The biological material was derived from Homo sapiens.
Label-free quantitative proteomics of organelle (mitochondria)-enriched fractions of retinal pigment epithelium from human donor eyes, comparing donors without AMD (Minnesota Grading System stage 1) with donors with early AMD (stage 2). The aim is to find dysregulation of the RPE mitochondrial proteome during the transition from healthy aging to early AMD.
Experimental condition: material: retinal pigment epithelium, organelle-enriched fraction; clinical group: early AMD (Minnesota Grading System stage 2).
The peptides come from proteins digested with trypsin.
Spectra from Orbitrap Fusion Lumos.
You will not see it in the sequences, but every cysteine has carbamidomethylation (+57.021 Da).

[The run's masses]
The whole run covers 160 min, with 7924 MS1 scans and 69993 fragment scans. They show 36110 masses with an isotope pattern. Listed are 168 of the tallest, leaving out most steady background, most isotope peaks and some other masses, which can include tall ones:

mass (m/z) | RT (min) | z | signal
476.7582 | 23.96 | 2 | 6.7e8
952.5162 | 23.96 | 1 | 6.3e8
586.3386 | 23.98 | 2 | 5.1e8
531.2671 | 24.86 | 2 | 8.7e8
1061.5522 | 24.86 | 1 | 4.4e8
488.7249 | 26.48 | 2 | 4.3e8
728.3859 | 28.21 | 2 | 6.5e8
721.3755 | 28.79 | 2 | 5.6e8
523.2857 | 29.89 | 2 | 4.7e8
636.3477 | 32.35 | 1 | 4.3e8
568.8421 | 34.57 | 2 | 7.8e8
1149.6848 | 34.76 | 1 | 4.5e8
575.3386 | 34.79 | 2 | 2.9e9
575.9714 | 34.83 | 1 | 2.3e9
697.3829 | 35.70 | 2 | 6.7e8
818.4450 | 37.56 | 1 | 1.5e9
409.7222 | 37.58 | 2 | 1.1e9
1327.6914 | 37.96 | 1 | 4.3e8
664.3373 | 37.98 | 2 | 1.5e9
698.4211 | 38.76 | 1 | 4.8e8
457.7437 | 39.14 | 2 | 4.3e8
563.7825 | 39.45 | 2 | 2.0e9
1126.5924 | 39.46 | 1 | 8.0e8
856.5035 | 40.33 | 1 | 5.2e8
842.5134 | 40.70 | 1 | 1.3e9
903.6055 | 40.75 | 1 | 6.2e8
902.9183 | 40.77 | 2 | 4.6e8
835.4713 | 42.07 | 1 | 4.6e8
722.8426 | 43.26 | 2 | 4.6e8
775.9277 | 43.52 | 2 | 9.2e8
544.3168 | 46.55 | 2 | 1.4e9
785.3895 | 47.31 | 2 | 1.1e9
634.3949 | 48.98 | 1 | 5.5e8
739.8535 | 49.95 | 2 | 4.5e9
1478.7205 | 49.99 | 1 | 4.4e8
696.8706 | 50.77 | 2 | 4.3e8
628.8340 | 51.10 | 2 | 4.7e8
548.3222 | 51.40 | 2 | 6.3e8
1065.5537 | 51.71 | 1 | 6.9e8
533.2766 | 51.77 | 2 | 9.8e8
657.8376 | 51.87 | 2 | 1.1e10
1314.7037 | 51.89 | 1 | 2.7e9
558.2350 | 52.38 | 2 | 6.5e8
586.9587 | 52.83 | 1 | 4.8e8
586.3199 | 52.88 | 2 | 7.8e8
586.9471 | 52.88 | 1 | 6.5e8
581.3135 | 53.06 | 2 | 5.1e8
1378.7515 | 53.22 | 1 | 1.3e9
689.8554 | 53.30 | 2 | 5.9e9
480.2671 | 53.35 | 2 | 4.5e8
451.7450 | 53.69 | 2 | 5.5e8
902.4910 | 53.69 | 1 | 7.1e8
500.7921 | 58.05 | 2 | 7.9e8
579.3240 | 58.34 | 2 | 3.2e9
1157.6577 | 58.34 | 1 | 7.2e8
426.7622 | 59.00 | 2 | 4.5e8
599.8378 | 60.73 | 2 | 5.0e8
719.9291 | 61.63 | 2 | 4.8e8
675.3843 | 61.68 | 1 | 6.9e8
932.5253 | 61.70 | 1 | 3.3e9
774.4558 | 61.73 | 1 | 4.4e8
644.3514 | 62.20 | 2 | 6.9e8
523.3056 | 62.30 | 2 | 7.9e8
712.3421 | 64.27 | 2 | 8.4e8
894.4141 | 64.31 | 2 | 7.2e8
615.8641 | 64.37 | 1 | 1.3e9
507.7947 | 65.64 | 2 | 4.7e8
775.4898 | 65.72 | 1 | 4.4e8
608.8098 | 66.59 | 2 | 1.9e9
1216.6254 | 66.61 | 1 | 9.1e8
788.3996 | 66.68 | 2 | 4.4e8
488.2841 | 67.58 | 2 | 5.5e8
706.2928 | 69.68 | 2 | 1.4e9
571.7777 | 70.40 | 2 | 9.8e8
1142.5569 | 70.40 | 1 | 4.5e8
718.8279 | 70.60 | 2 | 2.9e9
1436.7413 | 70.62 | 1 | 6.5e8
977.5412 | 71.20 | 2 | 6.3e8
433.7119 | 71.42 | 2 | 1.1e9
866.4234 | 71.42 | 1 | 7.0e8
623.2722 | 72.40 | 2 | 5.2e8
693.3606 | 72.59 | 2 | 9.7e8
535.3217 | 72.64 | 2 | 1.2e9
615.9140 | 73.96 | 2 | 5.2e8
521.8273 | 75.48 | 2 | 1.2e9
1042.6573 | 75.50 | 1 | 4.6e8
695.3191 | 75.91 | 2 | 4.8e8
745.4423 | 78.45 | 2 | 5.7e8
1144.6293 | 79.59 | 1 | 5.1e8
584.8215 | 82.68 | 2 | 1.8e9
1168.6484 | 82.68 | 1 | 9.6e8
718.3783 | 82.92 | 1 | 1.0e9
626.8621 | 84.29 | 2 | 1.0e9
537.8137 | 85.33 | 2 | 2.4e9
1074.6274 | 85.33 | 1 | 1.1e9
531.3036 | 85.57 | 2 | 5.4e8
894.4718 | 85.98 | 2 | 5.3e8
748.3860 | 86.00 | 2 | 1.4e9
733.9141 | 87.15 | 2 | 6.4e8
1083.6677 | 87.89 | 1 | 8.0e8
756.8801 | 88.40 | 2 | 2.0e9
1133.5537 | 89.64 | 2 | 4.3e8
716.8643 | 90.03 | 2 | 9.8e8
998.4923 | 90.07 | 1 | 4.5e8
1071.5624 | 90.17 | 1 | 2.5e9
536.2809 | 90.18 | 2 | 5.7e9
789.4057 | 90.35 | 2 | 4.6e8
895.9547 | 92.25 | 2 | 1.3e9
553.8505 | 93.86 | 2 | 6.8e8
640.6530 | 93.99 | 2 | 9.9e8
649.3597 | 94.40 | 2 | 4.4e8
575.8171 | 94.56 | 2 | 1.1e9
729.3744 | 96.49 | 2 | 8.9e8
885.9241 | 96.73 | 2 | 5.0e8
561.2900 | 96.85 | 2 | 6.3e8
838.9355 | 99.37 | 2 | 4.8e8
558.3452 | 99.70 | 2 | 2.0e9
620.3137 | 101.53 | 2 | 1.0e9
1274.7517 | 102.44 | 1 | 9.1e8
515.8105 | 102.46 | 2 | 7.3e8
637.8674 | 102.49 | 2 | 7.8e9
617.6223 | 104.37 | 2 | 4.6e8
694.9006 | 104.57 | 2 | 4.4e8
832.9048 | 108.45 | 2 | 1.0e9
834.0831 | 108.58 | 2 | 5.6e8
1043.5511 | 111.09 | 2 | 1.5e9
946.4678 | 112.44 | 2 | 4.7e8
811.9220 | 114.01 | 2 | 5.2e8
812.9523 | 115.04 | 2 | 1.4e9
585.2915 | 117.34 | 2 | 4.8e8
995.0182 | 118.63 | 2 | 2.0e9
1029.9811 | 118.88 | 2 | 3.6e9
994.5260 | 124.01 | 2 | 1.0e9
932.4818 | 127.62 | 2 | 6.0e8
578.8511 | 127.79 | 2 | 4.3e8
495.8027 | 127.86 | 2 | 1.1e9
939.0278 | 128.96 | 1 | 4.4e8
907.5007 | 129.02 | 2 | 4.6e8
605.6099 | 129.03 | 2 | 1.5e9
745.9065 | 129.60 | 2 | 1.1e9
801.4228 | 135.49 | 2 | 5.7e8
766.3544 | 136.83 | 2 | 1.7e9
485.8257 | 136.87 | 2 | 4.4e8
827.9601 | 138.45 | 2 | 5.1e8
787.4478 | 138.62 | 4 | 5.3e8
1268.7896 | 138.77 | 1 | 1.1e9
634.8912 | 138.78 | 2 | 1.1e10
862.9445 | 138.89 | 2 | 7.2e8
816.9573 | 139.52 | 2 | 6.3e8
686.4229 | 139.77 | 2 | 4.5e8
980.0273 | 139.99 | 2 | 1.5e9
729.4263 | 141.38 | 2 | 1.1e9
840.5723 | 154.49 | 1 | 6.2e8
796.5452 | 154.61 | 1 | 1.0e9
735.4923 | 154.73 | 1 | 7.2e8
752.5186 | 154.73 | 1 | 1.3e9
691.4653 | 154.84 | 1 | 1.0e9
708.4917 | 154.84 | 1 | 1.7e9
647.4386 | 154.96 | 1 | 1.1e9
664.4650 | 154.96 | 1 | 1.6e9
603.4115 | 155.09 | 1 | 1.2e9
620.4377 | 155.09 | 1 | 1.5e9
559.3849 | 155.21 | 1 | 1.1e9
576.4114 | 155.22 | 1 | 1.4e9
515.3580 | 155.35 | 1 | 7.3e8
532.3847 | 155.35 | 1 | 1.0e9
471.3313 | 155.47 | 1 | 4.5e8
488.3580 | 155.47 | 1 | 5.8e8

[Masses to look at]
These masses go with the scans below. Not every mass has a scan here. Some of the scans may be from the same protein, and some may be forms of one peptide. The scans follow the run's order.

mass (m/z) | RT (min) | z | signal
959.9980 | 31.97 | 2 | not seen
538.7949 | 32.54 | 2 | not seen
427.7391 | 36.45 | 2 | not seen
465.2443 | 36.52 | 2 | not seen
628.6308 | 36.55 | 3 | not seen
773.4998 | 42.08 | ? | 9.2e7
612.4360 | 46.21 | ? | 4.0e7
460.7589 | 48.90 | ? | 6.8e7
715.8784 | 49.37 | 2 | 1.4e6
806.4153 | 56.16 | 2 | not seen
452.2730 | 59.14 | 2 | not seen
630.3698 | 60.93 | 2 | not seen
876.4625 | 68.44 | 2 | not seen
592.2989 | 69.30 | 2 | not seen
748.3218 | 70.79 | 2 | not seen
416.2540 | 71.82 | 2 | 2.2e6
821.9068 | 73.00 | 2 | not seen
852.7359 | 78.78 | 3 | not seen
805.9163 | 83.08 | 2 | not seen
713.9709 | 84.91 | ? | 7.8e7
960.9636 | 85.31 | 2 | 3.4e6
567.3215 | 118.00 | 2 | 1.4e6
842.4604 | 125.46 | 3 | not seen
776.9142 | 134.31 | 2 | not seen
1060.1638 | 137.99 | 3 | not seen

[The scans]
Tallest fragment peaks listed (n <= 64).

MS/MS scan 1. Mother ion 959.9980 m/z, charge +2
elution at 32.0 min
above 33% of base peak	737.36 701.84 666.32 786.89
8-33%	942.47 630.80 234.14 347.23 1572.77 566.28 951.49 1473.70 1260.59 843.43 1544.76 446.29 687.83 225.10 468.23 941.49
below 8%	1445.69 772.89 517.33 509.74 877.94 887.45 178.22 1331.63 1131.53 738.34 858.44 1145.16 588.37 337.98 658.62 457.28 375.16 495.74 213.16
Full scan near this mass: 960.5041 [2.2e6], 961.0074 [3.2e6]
Sequence: SHSRPVGHCLEAAAVLSK (secure, 99%)
Source protein: Pyruvate dehydrogenase E1 component subunit beta, mitochondrial (PDHB, P11177)
Annotated peaks: 213.16: int(VL) | 225.10: b2 | 234.14: y2 | 347.23: y3 | 446.29: y4 | 468.23: b4 | 509.74: b9^2 | 517.33: y5 | 566.28: b10^2 | 588.37: y6 | 630.80: b11^2 | 666.32: b12^2 | 701.84: b13^2 | 737.36: b14^2 | 786.89: b15^2 | 843.43: b16^2 | 858.44: b8 | 877.94: b17-H2O^2 | 951.49: prec-NH3^2 | 1260.59: b11 | 1331.63: b12 | 1473.70: b14 | 1572.77: b15

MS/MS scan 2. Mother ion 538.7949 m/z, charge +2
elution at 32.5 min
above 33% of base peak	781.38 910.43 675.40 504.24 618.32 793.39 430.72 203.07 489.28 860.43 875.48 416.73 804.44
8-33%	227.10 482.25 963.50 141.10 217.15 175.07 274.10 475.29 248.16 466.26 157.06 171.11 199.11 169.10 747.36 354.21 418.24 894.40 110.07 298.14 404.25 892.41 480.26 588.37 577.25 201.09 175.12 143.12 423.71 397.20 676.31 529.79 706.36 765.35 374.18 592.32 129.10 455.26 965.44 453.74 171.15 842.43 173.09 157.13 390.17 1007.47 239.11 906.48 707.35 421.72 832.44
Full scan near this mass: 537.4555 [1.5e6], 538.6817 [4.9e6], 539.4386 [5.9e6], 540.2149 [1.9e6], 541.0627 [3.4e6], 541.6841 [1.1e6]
Sequence: LGISNHTHVV (secure, 99%)
Source protein: Thiosulfate sulfurtransferase (TST, Q16762)
Annotated peaks: 110.07: imm(H) | 143.12: a2 | 171.11: b2 | 217.15: y2 | 354.21: y3 | 397.20: y7^2 | 421.72: b8-H2O^2 | 430.72: b8^2 | 453.74: y8^2 | 455.26: y4 | 480.26: b9^2 | 482.25: y9^2 | 529.79: prec-H2O^2 | 592.32: y5 | 706.36: y6 | 793.39: y7 | 832.44: a8 | 842.43: b8-H2O | 860.43: b8 | 906.48: y8 | 963.50: y9

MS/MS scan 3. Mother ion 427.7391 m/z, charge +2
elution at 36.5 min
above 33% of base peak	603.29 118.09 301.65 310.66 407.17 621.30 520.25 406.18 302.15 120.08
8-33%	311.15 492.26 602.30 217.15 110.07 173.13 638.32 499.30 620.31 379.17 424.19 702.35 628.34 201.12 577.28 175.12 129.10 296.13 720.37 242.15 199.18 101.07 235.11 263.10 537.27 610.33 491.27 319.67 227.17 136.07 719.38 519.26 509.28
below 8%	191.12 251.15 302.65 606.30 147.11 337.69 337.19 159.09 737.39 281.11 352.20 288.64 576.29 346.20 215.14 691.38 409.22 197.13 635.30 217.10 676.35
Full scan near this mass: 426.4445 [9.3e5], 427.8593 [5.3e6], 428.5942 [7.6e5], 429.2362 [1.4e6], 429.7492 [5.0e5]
Sequence: QGTHITVV (probable, 95%)
Source protein: Pyruvate dehydrogenase E1 component subunit beta, mitochondrial (PDHB, P11177)
Annotated peaks: 101.07: a1 | 110.07: imm(H) | 118.09: y1 | 173.13: int(TV-CO) | 197.13: int(IT-H2O) | 201.12: int(TV) | 215.14: int(IT) | 217.15: y2 | 251.15: int(HI) | 296.13: int(GTH) | 310.66: b6-H2O^2 | 311.15: b6-NH3^2 | 319.67: b6^2 | 352.20: int(THI) | 406.18: b4-H2O | 407.17: b4-NH3 | 409.22: int(GTHI) | 424.19: b4 | 509.28: a5 | 519.26: b5-H2O | 520.25: b5-NH3 | 537.27: b5 | 610.33: a6 | 620.31: b6-H2O | 621.30: b6-NH3 | 638.32: b6 | 719.38: b7-H2O | 720.37: b7-NH3 | 737.39: b7

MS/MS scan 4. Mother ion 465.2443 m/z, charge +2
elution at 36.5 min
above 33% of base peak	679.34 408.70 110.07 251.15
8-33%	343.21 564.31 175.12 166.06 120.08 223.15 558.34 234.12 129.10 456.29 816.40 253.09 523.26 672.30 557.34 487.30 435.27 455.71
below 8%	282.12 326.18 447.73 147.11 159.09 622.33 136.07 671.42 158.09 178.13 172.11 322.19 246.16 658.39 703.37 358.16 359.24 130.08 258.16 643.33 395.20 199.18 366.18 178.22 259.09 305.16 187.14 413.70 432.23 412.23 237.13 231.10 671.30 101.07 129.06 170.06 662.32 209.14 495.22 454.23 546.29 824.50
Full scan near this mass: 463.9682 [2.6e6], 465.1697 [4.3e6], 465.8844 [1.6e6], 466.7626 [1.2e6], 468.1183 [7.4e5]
Sequence: LHDELFR (secure, 99%)
Source protein: ATP-binding cassette sub-family C member 5 (ABCC5, O15440)
Annotated peaks: 110.07: imm(H) | 120.08: imm(F) | 158.09: y1-NH3 | 175.12: y1 | 223.15: a2 | 251.15: b2 | 253.09: int(HD) | 305.16: y2-NH3 | 322.19: y2 | 358.16: int(DEL) | 366.18: b3 | 408.70: y6^2 | 435.27: y3 | 495.22: b4 | 564.31: y4 | 662.32: y5-NH3 | 679.34: y5 | 816.40: y6
Likely co-fragmented peptide: EEIAQLAR, charge 2, m/z 465.26; its peaks: 246.16: y2 | 259.09: b2 | 359.24: y3 | 487.30: y4 | 558.34: y5 | 671.42: y6

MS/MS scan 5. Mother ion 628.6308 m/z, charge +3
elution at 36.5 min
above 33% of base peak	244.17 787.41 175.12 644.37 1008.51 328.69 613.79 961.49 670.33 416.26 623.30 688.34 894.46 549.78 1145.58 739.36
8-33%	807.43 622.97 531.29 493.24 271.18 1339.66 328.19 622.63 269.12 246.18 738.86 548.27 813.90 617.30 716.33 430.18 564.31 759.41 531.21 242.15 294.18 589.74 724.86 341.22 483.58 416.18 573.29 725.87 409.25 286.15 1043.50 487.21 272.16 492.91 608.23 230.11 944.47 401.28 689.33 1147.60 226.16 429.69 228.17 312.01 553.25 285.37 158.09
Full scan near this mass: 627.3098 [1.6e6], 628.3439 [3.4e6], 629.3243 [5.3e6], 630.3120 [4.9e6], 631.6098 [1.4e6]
Sequence: QEACHLHNSYLDLQR (secure, 99%)
Source protein: Protein sel-1 homolog 3 (SEL1L3, Q68CR1)
Annotated peaks: 158.09: y1-NH3 | 175.12: y1 | 230.11: a2 | 286.15: y2-NH3 | 416.26: y3 | 429.69: b7-H2O^2 | 430.18: b7-NH3^2 | 487.21: b8-NH3^2 | 531.29: y4 | 573.29: y9^2 | 608.23: b5-H2O | 622.63: prec-H2O^3 | 622.97: prec-NH3^3 | 623.30: prec-NH3^3 13C | 644.37: y5 | 807.43: y6 | 813.90: y13^2 | 894.46: y7 | 1008.51: y8 | 1145.58: y9

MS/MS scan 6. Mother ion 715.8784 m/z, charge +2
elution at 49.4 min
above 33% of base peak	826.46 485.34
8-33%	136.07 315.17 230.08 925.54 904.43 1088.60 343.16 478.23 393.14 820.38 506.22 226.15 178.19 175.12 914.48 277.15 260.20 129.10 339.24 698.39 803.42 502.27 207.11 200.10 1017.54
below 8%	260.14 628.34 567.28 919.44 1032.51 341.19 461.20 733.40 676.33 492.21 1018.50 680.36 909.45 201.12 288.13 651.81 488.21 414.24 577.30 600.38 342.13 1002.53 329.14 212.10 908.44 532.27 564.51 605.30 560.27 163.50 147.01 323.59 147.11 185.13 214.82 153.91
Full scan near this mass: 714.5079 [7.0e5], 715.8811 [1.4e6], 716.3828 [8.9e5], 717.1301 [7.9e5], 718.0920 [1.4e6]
Sequence: GGDIYVPEDPKLK (secure, 99%)
Source protein: 4-trimethylaminobutyraldehyde dehydrogenase (ALDH9A1, P49189)
Annotated peaks: 129.10: y1-H2O | 136.07: imm(Y) | 147.11: y1 | 226.15: int(PK) | 230.08: b3 | 260.20: y2 | 277.15: int(IY) | 315.17: a4 | 339.24: int(PKL) | 342.13: int(PED) | 343.16: b4 | 478.23: a5 | 485.34: y4 | 488.21: b5-H2O | 506.22: b5 | 600.38: y5 | 680.36: int(PEDPKL) | 826.46: y7 | 925.54: y8 | 1088.60: y9

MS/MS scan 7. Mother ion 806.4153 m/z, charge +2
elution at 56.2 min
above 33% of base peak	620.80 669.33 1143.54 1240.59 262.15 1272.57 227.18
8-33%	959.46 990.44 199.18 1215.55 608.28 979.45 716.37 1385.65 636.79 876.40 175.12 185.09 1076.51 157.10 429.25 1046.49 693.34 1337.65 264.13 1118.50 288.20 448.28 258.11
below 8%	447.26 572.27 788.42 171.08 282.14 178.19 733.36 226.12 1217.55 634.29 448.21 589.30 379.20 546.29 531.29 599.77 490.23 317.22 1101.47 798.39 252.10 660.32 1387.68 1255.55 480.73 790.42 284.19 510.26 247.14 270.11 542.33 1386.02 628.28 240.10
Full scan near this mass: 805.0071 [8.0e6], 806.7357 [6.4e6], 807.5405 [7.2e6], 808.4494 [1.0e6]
Sequence: ILIGPQNCGQNELR (secure, 99%)
Source protein: Protein PALS1 (PALS1, Q8N3R9)
Annotated peaks: 175.12: y1 | 199.18: a2 | 227.18: b2 | 288.20: y2 | 531.29: y4 | 599.77: y10-NH3^2 | 608.28: y10^2 | 628.28: y11-NH3^2 | 636.79: y11^2 | 693.34: y12^2 | 716.37: y6 | 876.40: y7 | 990.44: y8 | 1101.47: y9-NH3 | 1118.50: y9 | 1215.55: y10 | 1255.55: y11-NH3 | 1272.57: y11 | 1385.65: y12

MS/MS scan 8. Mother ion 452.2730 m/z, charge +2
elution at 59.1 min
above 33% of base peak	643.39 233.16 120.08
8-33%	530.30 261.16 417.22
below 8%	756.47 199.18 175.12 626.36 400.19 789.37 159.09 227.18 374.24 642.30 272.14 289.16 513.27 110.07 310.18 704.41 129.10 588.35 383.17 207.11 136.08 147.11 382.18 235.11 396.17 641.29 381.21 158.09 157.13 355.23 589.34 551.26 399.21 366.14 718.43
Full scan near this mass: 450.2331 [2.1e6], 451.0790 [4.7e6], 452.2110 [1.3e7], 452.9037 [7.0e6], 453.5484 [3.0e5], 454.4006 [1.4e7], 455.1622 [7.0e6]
Sequence: FILIQNR (secure, 99%)
Source protein: AP-2 complex subunit sigma (AP2S1, P53680)
Annotated peaks: 120.08: imm(F) | 158.09: y1-NH3 | 175.12: y1 | 199.18: int(IL-CO) | 227.18: int(IL) | 233.16: a2 | 261.16: b2 | 272.14: y2-NH3 | 289.16: y2 | 355.23: int(LIQ) | 374.24: b3 | 399.21: y3-H2O | 400.19: y3-NH3 | 417.22: y3 | 530.30: y4 | 626.36: y5-NH3 | 643.39: y5 | 756.47: y6

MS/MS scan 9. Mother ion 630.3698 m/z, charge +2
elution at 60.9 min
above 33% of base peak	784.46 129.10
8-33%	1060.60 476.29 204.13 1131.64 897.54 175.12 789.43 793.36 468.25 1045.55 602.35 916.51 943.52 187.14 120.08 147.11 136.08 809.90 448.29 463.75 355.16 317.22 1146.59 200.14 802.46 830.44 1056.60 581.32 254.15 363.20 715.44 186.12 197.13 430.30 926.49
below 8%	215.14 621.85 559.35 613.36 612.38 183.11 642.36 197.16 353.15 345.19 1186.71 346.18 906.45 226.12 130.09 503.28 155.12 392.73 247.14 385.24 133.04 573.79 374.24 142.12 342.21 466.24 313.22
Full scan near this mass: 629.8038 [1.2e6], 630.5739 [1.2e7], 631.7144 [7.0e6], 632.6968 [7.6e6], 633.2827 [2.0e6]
Sequence: KAYLPQELLGK (secure, 99%)
Source protein: Small ribosomal subunit protein mS29 (DAP3, P51398)
Annotated peaks: 129.10: y1-H2O | 130.09: y1-NH3 | 136.08: imm(Y) | 147.11: y1 | 183.11: b2-NH3 | 186.12: y2-H2O | 200.14: b2 | 204.13: y2 | 226.12: int(PQ) | 317.22: y3 | 345.19: b3-H2O | 346.18: b3-NH3 | 355.16: int(PQE) | 363.20: b3 | 392.73: y7^2 | 430.30: y4 | 448.29: a4 | 468.25: int(LPQE) | 476.29: b4 | 559.35: y5 | 621.85: prec-NH3^2 | 784.46: y7 | 830.44: b7 | 897.54: y8 | 926.49: b8-NH3 | 943.52: b8 | 1056.60: b9 | 1060.60: y9 | 1131.64: y10
Likely co-fragmented peptide: ITENSIVENLK, charge 2, m/z 630.34; its peaks: 215.14: b2 | 503.28: y4 | 602.35: y5 | 715.44: y6 | 802.46: y7 | 916.51: y8 | 1045.55: y9 | 1146.59: y10

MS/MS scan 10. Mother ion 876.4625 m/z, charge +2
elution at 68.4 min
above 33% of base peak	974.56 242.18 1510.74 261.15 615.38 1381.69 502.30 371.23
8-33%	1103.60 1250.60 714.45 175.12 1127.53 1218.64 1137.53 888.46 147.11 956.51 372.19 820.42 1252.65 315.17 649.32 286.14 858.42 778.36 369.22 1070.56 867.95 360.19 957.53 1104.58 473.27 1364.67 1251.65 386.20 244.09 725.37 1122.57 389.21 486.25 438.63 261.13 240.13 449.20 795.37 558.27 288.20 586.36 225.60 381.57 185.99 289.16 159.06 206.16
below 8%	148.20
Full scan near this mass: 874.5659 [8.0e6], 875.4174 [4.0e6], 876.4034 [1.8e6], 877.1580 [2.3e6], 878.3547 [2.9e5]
Sequence: LKEYDEPYVLLQNK (secure, 99%)
Source protein: ATP-binding cassette sub-family C member 4 (ABCC4, O15439)
Annotated peaks: 147.11: y1 | 242.18: b2 | 261.15: y2 | 360.19: int(PYV) | 371.23: b3 | 372.19: y3-NH3 | 389.21: y3 | 473.27: int(PYVL) | 502.30: y4 | 586.36: int(PYVLL) | 615.38: y5 | 649.32: b5 | 714.45: y6 | 778.36: b6 | 867.95: prec-NH3^2 | 957.53: y8-NH3 | 974.56: y8 | 1103.60: y9 | 1137.53: b9 | 1218.64: y10 | 1364.67: y11-NH3 | 1381.69: y11 | 1510.74: y12

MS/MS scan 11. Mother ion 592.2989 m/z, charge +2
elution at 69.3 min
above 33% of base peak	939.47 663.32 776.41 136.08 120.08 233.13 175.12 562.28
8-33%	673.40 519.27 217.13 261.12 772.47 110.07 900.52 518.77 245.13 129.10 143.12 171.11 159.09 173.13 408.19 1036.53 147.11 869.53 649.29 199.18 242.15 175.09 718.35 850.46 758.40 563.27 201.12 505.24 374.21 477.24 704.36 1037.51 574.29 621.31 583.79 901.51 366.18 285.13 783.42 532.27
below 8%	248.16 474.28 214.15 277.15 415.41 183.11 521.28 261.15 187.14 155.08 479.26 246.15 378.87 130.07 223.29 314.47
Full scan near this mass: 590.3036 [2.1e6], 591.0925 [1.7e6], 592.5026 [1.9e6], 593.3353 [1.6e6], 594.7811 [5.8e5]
Sequence: FPYLTGQMAR (secure, 99%)
Source protein: Ventricular zone-expressed PH domain-containing protein homolog 1 (VEPH1, Q14D04)
Annotated peaks: 120.08: imm(F) | 136.08: imm(Y) | 175.12: y1 | 217.13: a2 | 233.13: int(PY-CO) | 245.13: b2 | 246.15: y2 | 261.12: int(PY) | 277.15: int(YL) | 374.21: int(PYL) | 408.19: b3 | 518.77: y9^2 | 519.27: y9^2 13C | 521.28: b4 | 562.28: y5 | 583.79: prec-NH3^2 | 663.32: y6 | 758.40: y7-H2O | 776.41: y7 | 939.47: y8 | 1036.53: y9

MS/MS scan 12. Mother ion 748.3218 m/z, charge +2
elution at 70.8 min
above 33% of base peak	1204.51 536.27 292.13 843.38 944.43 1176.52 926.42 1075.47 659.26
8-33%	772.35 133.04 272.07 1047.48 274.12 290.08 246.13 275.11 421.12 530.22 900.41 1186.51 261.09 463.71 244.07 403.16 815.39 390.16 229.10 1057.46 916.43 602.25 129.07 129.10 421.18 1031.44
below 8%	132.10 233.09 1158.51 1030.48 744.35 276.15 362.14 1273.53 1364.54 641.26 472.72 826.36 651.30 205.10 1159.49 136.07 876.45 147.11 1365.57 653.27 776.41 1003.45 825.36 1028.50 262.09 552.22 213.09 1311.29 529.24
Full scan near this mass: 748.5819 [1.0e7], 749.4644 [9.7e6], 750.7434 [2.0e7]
Sequence: EREDEIATMECI (secure, 99%)
Source protein: 4-trimethylaminobutyraldehyde dehydrogenase (ALDH9A1, P49189)
Annotated peaks: 132.10: y1 | 133.04: imm(C(cam)) | 205.10: int(TM-CO) | 233.09: int(TM) | 261.09: int(ME) | 262.09: int(EC-CO) | 272.07: int(EC-H2O) | 274.12: y2-H2O | 290.08: int(EC) | 292.13: y2 | 362.14: int(TME) | 403.16: y3-H2O | 421.12: int(MEC) | 421.18: y3 | 463.71: b8-H2O^2 | 472.72: b8^2 | 529.24: b9-H2O^2 | 530.22: b4 | 552.22: y4 | 653.27: y5 | 659.26: b5 | 744.35: a6 | 772.35: b6 | 815.39: a7 | 825.36: b7-H2O | 826.36: b7-NH3 | 843.38: b7 | 916.43: a8 | 926.42: b8-H2O | 944.43: b8 | 1047.48: a9 | 1057.46: b9-H2O | 1075.47: b9 | 1176.52: a10 | 1186.51: b10-H2O | 1204.51: b10 | 1364.54: b11

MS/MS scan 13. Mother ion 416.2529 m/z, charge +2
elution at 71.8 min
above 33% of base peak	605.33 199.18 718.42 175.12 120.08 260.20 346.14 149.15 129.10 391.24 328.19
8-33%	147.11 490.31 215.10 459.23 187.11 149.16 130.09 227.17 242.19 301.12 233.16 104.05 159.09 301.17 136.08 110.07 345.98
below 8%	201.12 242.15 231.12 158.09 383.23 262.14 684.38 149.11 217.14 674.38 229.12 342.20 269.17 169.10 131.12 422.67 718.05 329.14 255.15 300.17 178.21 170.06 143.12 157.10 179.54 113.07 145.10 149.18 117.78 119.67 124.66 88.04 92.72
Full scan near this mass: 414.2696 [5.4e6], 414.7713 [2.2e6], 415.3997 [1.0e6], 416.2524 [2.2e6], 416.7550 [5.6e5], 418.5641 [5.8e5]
Sequence: ILDVMLK (secure, 99%)
Source protein: Coiled-coil domain-containing protein 134 (CCDC134, Q9H6E4)
Annotated peaks: 88.04: imm(D) | 104.05: imm(M) | 129.10: y1-H2O | 130.09: y1-NH3 | 147.11: y1 | 187.11: int(DV-CO) | 199.18: a2 | 201.12: int(LD-CO) | 215.10: int(DV) | 227.17: b2 | 229.12: int(LD) | 231.12: int(VM) | 242.19: y2-H2O | 260.20: y2 | 328.19: int(LDV) | 342.20: b3 | 346.14: int(DVM) | 391.24: y3 | 459.23: int(LDVM) | 490.31: y4 | 605.33: y5 | 718.42: y6

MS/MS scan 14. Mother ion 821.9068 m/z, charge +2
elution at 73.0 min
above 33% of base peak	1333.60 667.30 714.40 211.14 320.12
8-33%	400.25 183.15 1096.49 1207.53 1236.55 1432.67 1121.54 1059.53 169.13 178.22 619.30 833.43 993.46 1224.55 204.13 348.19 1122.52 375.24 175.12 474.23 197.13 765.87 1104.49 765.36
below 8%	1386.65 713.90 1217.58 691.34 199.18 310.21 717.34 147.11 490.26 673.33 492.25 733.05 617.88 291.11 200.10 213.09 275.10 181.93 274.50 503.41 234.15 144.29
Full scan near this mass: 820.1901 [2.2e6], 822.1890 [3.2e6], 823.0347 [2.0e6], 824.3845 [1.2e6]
Sequence: IPVPDQCTIEDTVR (secure, 99%)
Source protein: Ventricular zone-expressed PH domain-containing protein homolog 1 (VEPH1, Q14D04)
Annotated peaks: 169.13: int(PV-CO) | 175.12: y1 | 183.15: a2 | 197.13: int(PV) | 211.14: b2 | 213.09: int(PD) | 310.21: b3 | 375.24: y3 | 490.26: y4 | 619.30: y5 | 667.30: y11^2 | 765.36: y13^2 | 765.87: y13^2 13C | 833.43: y7 | 993.46: y8 | 1104.49: y9-NH3 | 1236.55: y10 | 1333.60: y11 | 1432.67: y12
Likely co-fragmented peptide: DGFVQDEGTM[+15.9949]FPVGK, charge 2, m/z 821.87; its peaks: 147.11: y1 | 204.13: y2 | 320.12: b3 | 400.25: y4 | 1096.49: y10 | 1224.55: y11

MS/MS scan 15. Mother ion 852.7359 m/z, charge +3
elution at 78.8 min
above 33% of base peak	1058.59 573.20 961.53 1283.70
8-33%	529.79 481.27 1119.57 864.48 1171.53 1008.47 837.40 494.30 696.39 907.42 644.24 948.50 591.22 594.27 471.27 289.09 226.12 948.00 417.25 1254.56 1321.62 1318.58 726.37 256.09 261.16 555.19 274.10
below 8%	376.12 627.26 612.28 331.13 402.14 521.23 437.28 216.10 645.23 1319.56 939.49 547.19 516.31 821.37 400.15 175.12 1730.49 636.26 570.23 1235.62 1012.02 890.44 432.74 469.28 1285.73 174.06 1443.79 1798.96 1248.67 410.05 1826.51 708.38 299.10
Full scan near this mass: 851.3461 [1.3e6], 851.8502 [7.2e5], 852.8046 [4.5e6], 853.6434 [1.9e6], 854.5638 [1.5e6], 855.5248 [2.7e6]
Sequence: [+42.0106]-MDSNTAPLGPSCPQPPPAPQPQAR (secure, 99%)
Source protein: Wolframin (WFS1, O76024)
Annotated peaks: 174.06: b1 | 175.12: y1 | 216.10: int(NT) | 226.12: int(PQ) | 289.09: b2 | 376.12: b3 | 432.74: y8^2 | 471.27: y4 | 481.27: y9^2 | 529.79: y10^2 | 573.20: b5-H2O | 591.22: b5 | 612.28: int(PLGPSC) | 644.24: b6-H2O | 645.23: b6-NH3 | 696.39: y6 | 864.48: y8 | 939.49: y18-NH3^2 | 948.00: y18^2 | 948.50: y18^2 13C | 961.53: y9 | 1008.47: b10-H2O | 1058.59: y10 | 1283.70: y12

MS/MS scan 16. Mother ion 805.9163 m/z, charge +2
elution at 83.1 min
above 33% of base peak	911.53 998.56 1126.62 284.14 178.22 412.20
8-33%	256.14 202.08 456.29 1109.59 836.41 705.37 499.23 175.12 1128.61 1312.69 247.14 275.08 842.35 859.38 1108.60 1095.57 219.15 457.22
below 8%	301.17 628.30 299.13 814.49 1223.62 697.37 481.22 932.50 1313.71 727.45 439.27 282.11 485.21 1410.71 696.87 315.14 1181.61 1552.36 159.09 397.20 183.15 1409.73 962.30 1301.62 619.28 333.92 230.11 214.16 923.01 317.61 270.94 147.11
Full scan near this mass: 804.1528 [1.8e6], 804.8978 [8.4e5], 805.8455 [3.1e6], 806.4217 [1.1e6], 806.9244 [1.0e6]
Sequence: SNPWQSPSGTLPALR (secure, 99%)
Source protein: Metaxin-1 (MTX1, Q13505)
Annotated peaks: 159.09: imm(W) | 175.12: y1 | 202.08: b2 | 256.14: int(PW-CO) | 282.11: b3-NH3 | 284.14: int(PW) | 299.13: b3 | 315.14: int(WQ) | 412.20: int(PWQ) | 439.27: y4-NH3 | 456.29: y4 | 457.22: a4 | 485.21: b4 | 499.23: int(PWQS) | 696.87: y13-NH3^2 | 697.37: y13-NH3^2 13C | 705.37: y13^2 | 727.45: y7 | 814.49: y8 | 911.53: y9 | 998.56: y10 | 1108.60: y11-H2O | 1109.59: y11-NH3 | 1126.62: y11 | 1312.69: y12

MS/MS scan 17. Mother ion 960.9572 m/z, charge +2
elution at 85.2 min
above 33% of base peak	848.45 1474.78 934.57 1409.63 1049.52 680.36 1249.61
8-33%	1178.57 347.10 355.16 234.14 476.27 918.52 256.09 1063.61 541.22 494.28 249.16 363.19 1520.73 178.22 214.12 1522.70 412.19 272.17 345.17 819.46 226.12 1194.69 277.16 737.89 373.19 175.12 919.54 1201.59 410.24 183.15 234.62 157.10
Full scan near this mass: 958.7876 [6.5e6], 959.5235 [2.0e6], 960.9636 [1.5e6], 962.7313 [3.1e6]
Sequence: GVGAGGLCAESNPAGFLESK (secure, 99%)
Source protein: Tectonic-3 (TCTN3, Q6NUS6)
Annotated peaks: 157.10: b2 | 214.12: b3 | 226.12: int(PAG) | 234.14: y2 | 345.17: y3-H2O | 363.19: y3 | 373.19: int(PAGF) | 476.27: y4 | 494.28: b7-H2O | 680.36: y6 | 848.45: y8 | 1049.52: y10 | 1178.57: y11 | 1249.61: y12 | 1409.63: y13

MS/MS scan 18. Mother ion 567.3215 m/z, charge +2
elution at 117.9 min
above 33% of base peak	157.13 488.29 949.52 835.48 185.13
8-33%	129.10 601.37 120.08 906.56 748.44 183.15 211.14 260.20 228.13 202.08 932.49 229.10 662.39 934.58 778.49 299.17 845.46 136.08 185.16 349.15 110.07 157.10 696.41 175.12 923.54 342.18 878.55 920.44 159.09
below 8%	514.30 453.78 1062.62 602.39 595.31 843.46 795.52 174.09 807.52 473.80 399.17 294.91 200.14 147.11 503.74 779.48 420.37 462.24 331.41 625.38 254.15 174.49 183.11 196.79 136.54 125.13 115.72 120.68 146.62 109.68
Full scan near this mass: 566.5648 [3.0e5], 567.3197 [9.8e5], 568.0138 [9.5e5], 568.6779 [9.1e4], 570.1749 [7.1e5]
Sequence: ALNSFLPMLK (secure, 99%)
Source protein: Ventricular zone-expressed PH domain-containing protein homolog 1 (VEPH1, Q14D04)
Annotated peaks: 120.08: imm(F) | 129.10: y1-H2O | 147.11: y1 | 157.13: a2 | 174.09: int(NS-CO) | 183.15: int(LP-CO) | 185.13: b2 | 200.14: int(LN-CO) | 202.08: int(NS) | 211.14: int(LP) | 228.13: int(LN) | 229.10: int(PM) | 260.20: y2 | 299.17: b3 | 342.18: int(LPM) | 488.29: y4 | 601.37: y5 | 748.44: y6 | 835.48: y7 | 932.49: y8-NH3 | 949.52: y8

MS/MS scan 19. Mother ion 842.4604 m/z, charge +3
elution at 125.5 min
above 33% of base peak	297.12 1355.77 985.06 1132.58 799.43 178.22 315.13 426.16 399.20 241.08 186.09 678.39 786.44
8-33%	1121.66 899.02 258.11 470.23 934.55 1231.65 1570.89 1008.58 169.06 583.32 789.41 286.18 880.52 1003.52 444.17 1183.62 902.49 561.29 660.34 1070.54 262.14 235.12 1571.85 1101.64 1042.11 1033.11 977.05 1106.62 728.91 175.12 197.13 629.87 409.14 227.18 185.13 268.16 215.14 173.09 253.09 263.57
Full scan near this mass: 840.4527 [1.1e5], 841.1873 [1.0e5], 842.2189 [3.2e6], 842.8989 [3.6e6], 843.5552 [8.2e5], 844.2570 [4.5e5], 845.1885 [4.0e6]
Sequence: EGQELTALLNTPHIQALLLAHDK (secure, 99%)
Source protein: Protein PALS1 (PALS1, Q8N3R9)
Annotated peaks: 169.06: b2-H2O | 173.09: int(TA) | 185.13: int(AL) | 186.09: int(GQ) | 197.13: int(LT-H2O) | 215.14: int(LT) | 227.18: int(LL) | 235.12: int(PH) | 253.09: int(HD) | 258.11: int(QE) | 262.14: y2 | 268.16: int(LTA-H2O) | 286.18: int(LTA) | 297.12: b3-H2O | 315.13: b3 | 399.20: y3 | 426.16: b4-H2O | 444.17: b4 | 470.23: y4 | 583.32: y5 | 629.87: y11^2 | 678.39: y12^2 | 728.91: y13^2 | 880.52: y8 | 899.02: y16^2 | 934.55: y17^2 | 985.06: y18^2 | 1008.58: y9 | 1033.11: y19-NH3^2 | 1121.66: y10 | 1355.77: y12 | 1570.89: y14

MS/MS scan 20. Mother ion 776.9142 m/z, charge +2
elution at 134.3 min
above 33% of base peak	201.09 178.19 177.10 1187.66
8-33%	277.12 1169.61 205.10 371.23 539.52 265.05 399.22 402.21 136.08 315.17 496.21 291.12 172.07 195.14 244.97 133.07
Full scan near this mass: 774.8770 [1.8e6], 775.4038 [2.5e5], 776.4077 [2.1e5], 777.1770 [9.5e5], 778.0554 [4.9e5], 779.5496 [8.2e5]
Sequence: no reliable match

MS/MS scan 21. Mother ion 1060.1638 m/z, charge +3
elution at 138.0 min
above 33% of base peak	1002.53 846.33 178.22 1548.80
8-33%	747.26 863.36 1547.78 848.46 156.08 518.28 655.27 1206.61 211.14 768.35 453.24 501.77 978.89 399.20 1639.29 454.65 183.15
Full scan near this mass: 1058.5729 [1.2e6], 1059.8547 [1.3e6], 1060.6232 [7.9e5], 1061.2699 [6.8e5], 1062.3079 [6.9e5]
Sequence: ATEGGGEALPSGSECEVPLMGFPGPGLQSPLH (uncertain, 60%)
Source protein: Vasorin (VASN, Q6EMK4), if the peptide is right
Annotated peaks: 156.08: y1 | 183.15: int(LP-CO) | 211.14: int(LP) | 399.20: int(PLMG) | 453.24: y4 | 501.77: y10^2 | 655.27: b8-H2O | 768.35: b9-H2O | 848.46: y8 | 1002.53: y10 | 1206.61: y12 | 1547.78: y15

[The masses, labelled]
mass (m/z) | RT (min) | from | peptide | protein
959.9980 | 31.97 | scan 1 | SHSRPVGHCLEAAAVLSK | PDHB
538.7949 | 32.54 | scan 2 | LGISNHTHVV | TST
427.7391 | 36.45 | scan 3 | QGTHITVV | PDHB
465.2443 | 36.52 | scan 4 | LHDELFR | ABCC5
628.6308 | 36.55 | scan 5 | QEACHLHNSYLDLQR | SEL1L3
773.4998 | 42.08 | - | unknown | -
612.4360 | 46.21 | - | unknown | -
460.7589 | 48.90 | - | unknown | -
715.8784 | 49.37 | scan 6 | GGDIYVPEDPKLK | ALDH9A1
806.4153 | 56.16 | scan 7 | ILIGPQNCGQNELR | PALS1
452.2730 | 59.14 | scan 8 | FILIQNR | AP2S1
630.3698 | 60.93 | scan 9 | KAYLPQELLGK | DAP3
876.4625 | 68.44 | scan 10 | LKEYDEPYVLLQNK | ABCC4
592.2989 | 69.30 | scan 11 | FPYLTGQMAR | VEPH1
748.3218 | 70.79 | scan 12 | EREDEIATMECI | ALDH9A1
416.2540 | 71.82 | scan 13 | ILDVMLK | CCDC134
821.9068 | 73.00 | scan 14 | IPVPDQCTIEDTVR | VEPH1
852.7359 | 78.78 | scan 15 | [+42.0106]-MDSNTAPLGPSCPQPPPAPQPQAR | WFS1
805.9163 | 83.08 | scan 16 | SNPWQSPSGTLPALR | MTX1
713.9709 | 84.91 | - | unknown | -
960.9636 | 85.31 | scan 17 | GVGAGGLCAESNPAGFLESK | TCTN3
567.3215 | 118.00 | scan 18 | ALNSFLPMLK | VEPH1
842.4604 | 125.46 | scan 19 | EGQELTALLNTPHIQALLLAHDK | PALS1
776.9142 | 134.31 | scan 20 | unknown | -
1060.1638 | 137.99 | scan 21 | ATEGGGEALPSGSECEVPLMGFPGPGLQSPLH (uncertain) | VASN, if the peptide is right

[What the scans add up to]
- Scans 1 and 3: 2 peptides of Pyruvate dehydrogenase E1 component subunit beta, mitochondrial (PDHB, P11177). These scans cover residues 233-258 of its 359 residues.
- Scans 6 and 12: 2 peptides of 4-trimethylaminobutyraldehyde dehydrogenase (ALDH9A1, P49189). These scans cover residues 86-97 and 356-368 of its 494 residues.
- Scans 7 and 19: 2 peptides of Protein PALS1 (PALS1, Q8N3R9). These scans cover residues 204-226 and 483-496 of its 675 residues.
- Scans 11, 14 and 18: 3 peptides of Ventricular zone-expressed PH domain-containing protein homolog 1 (VEPH1, Q14D04). These scans cover residues 268-277, 283-292 and 569-582 of its 833 residues.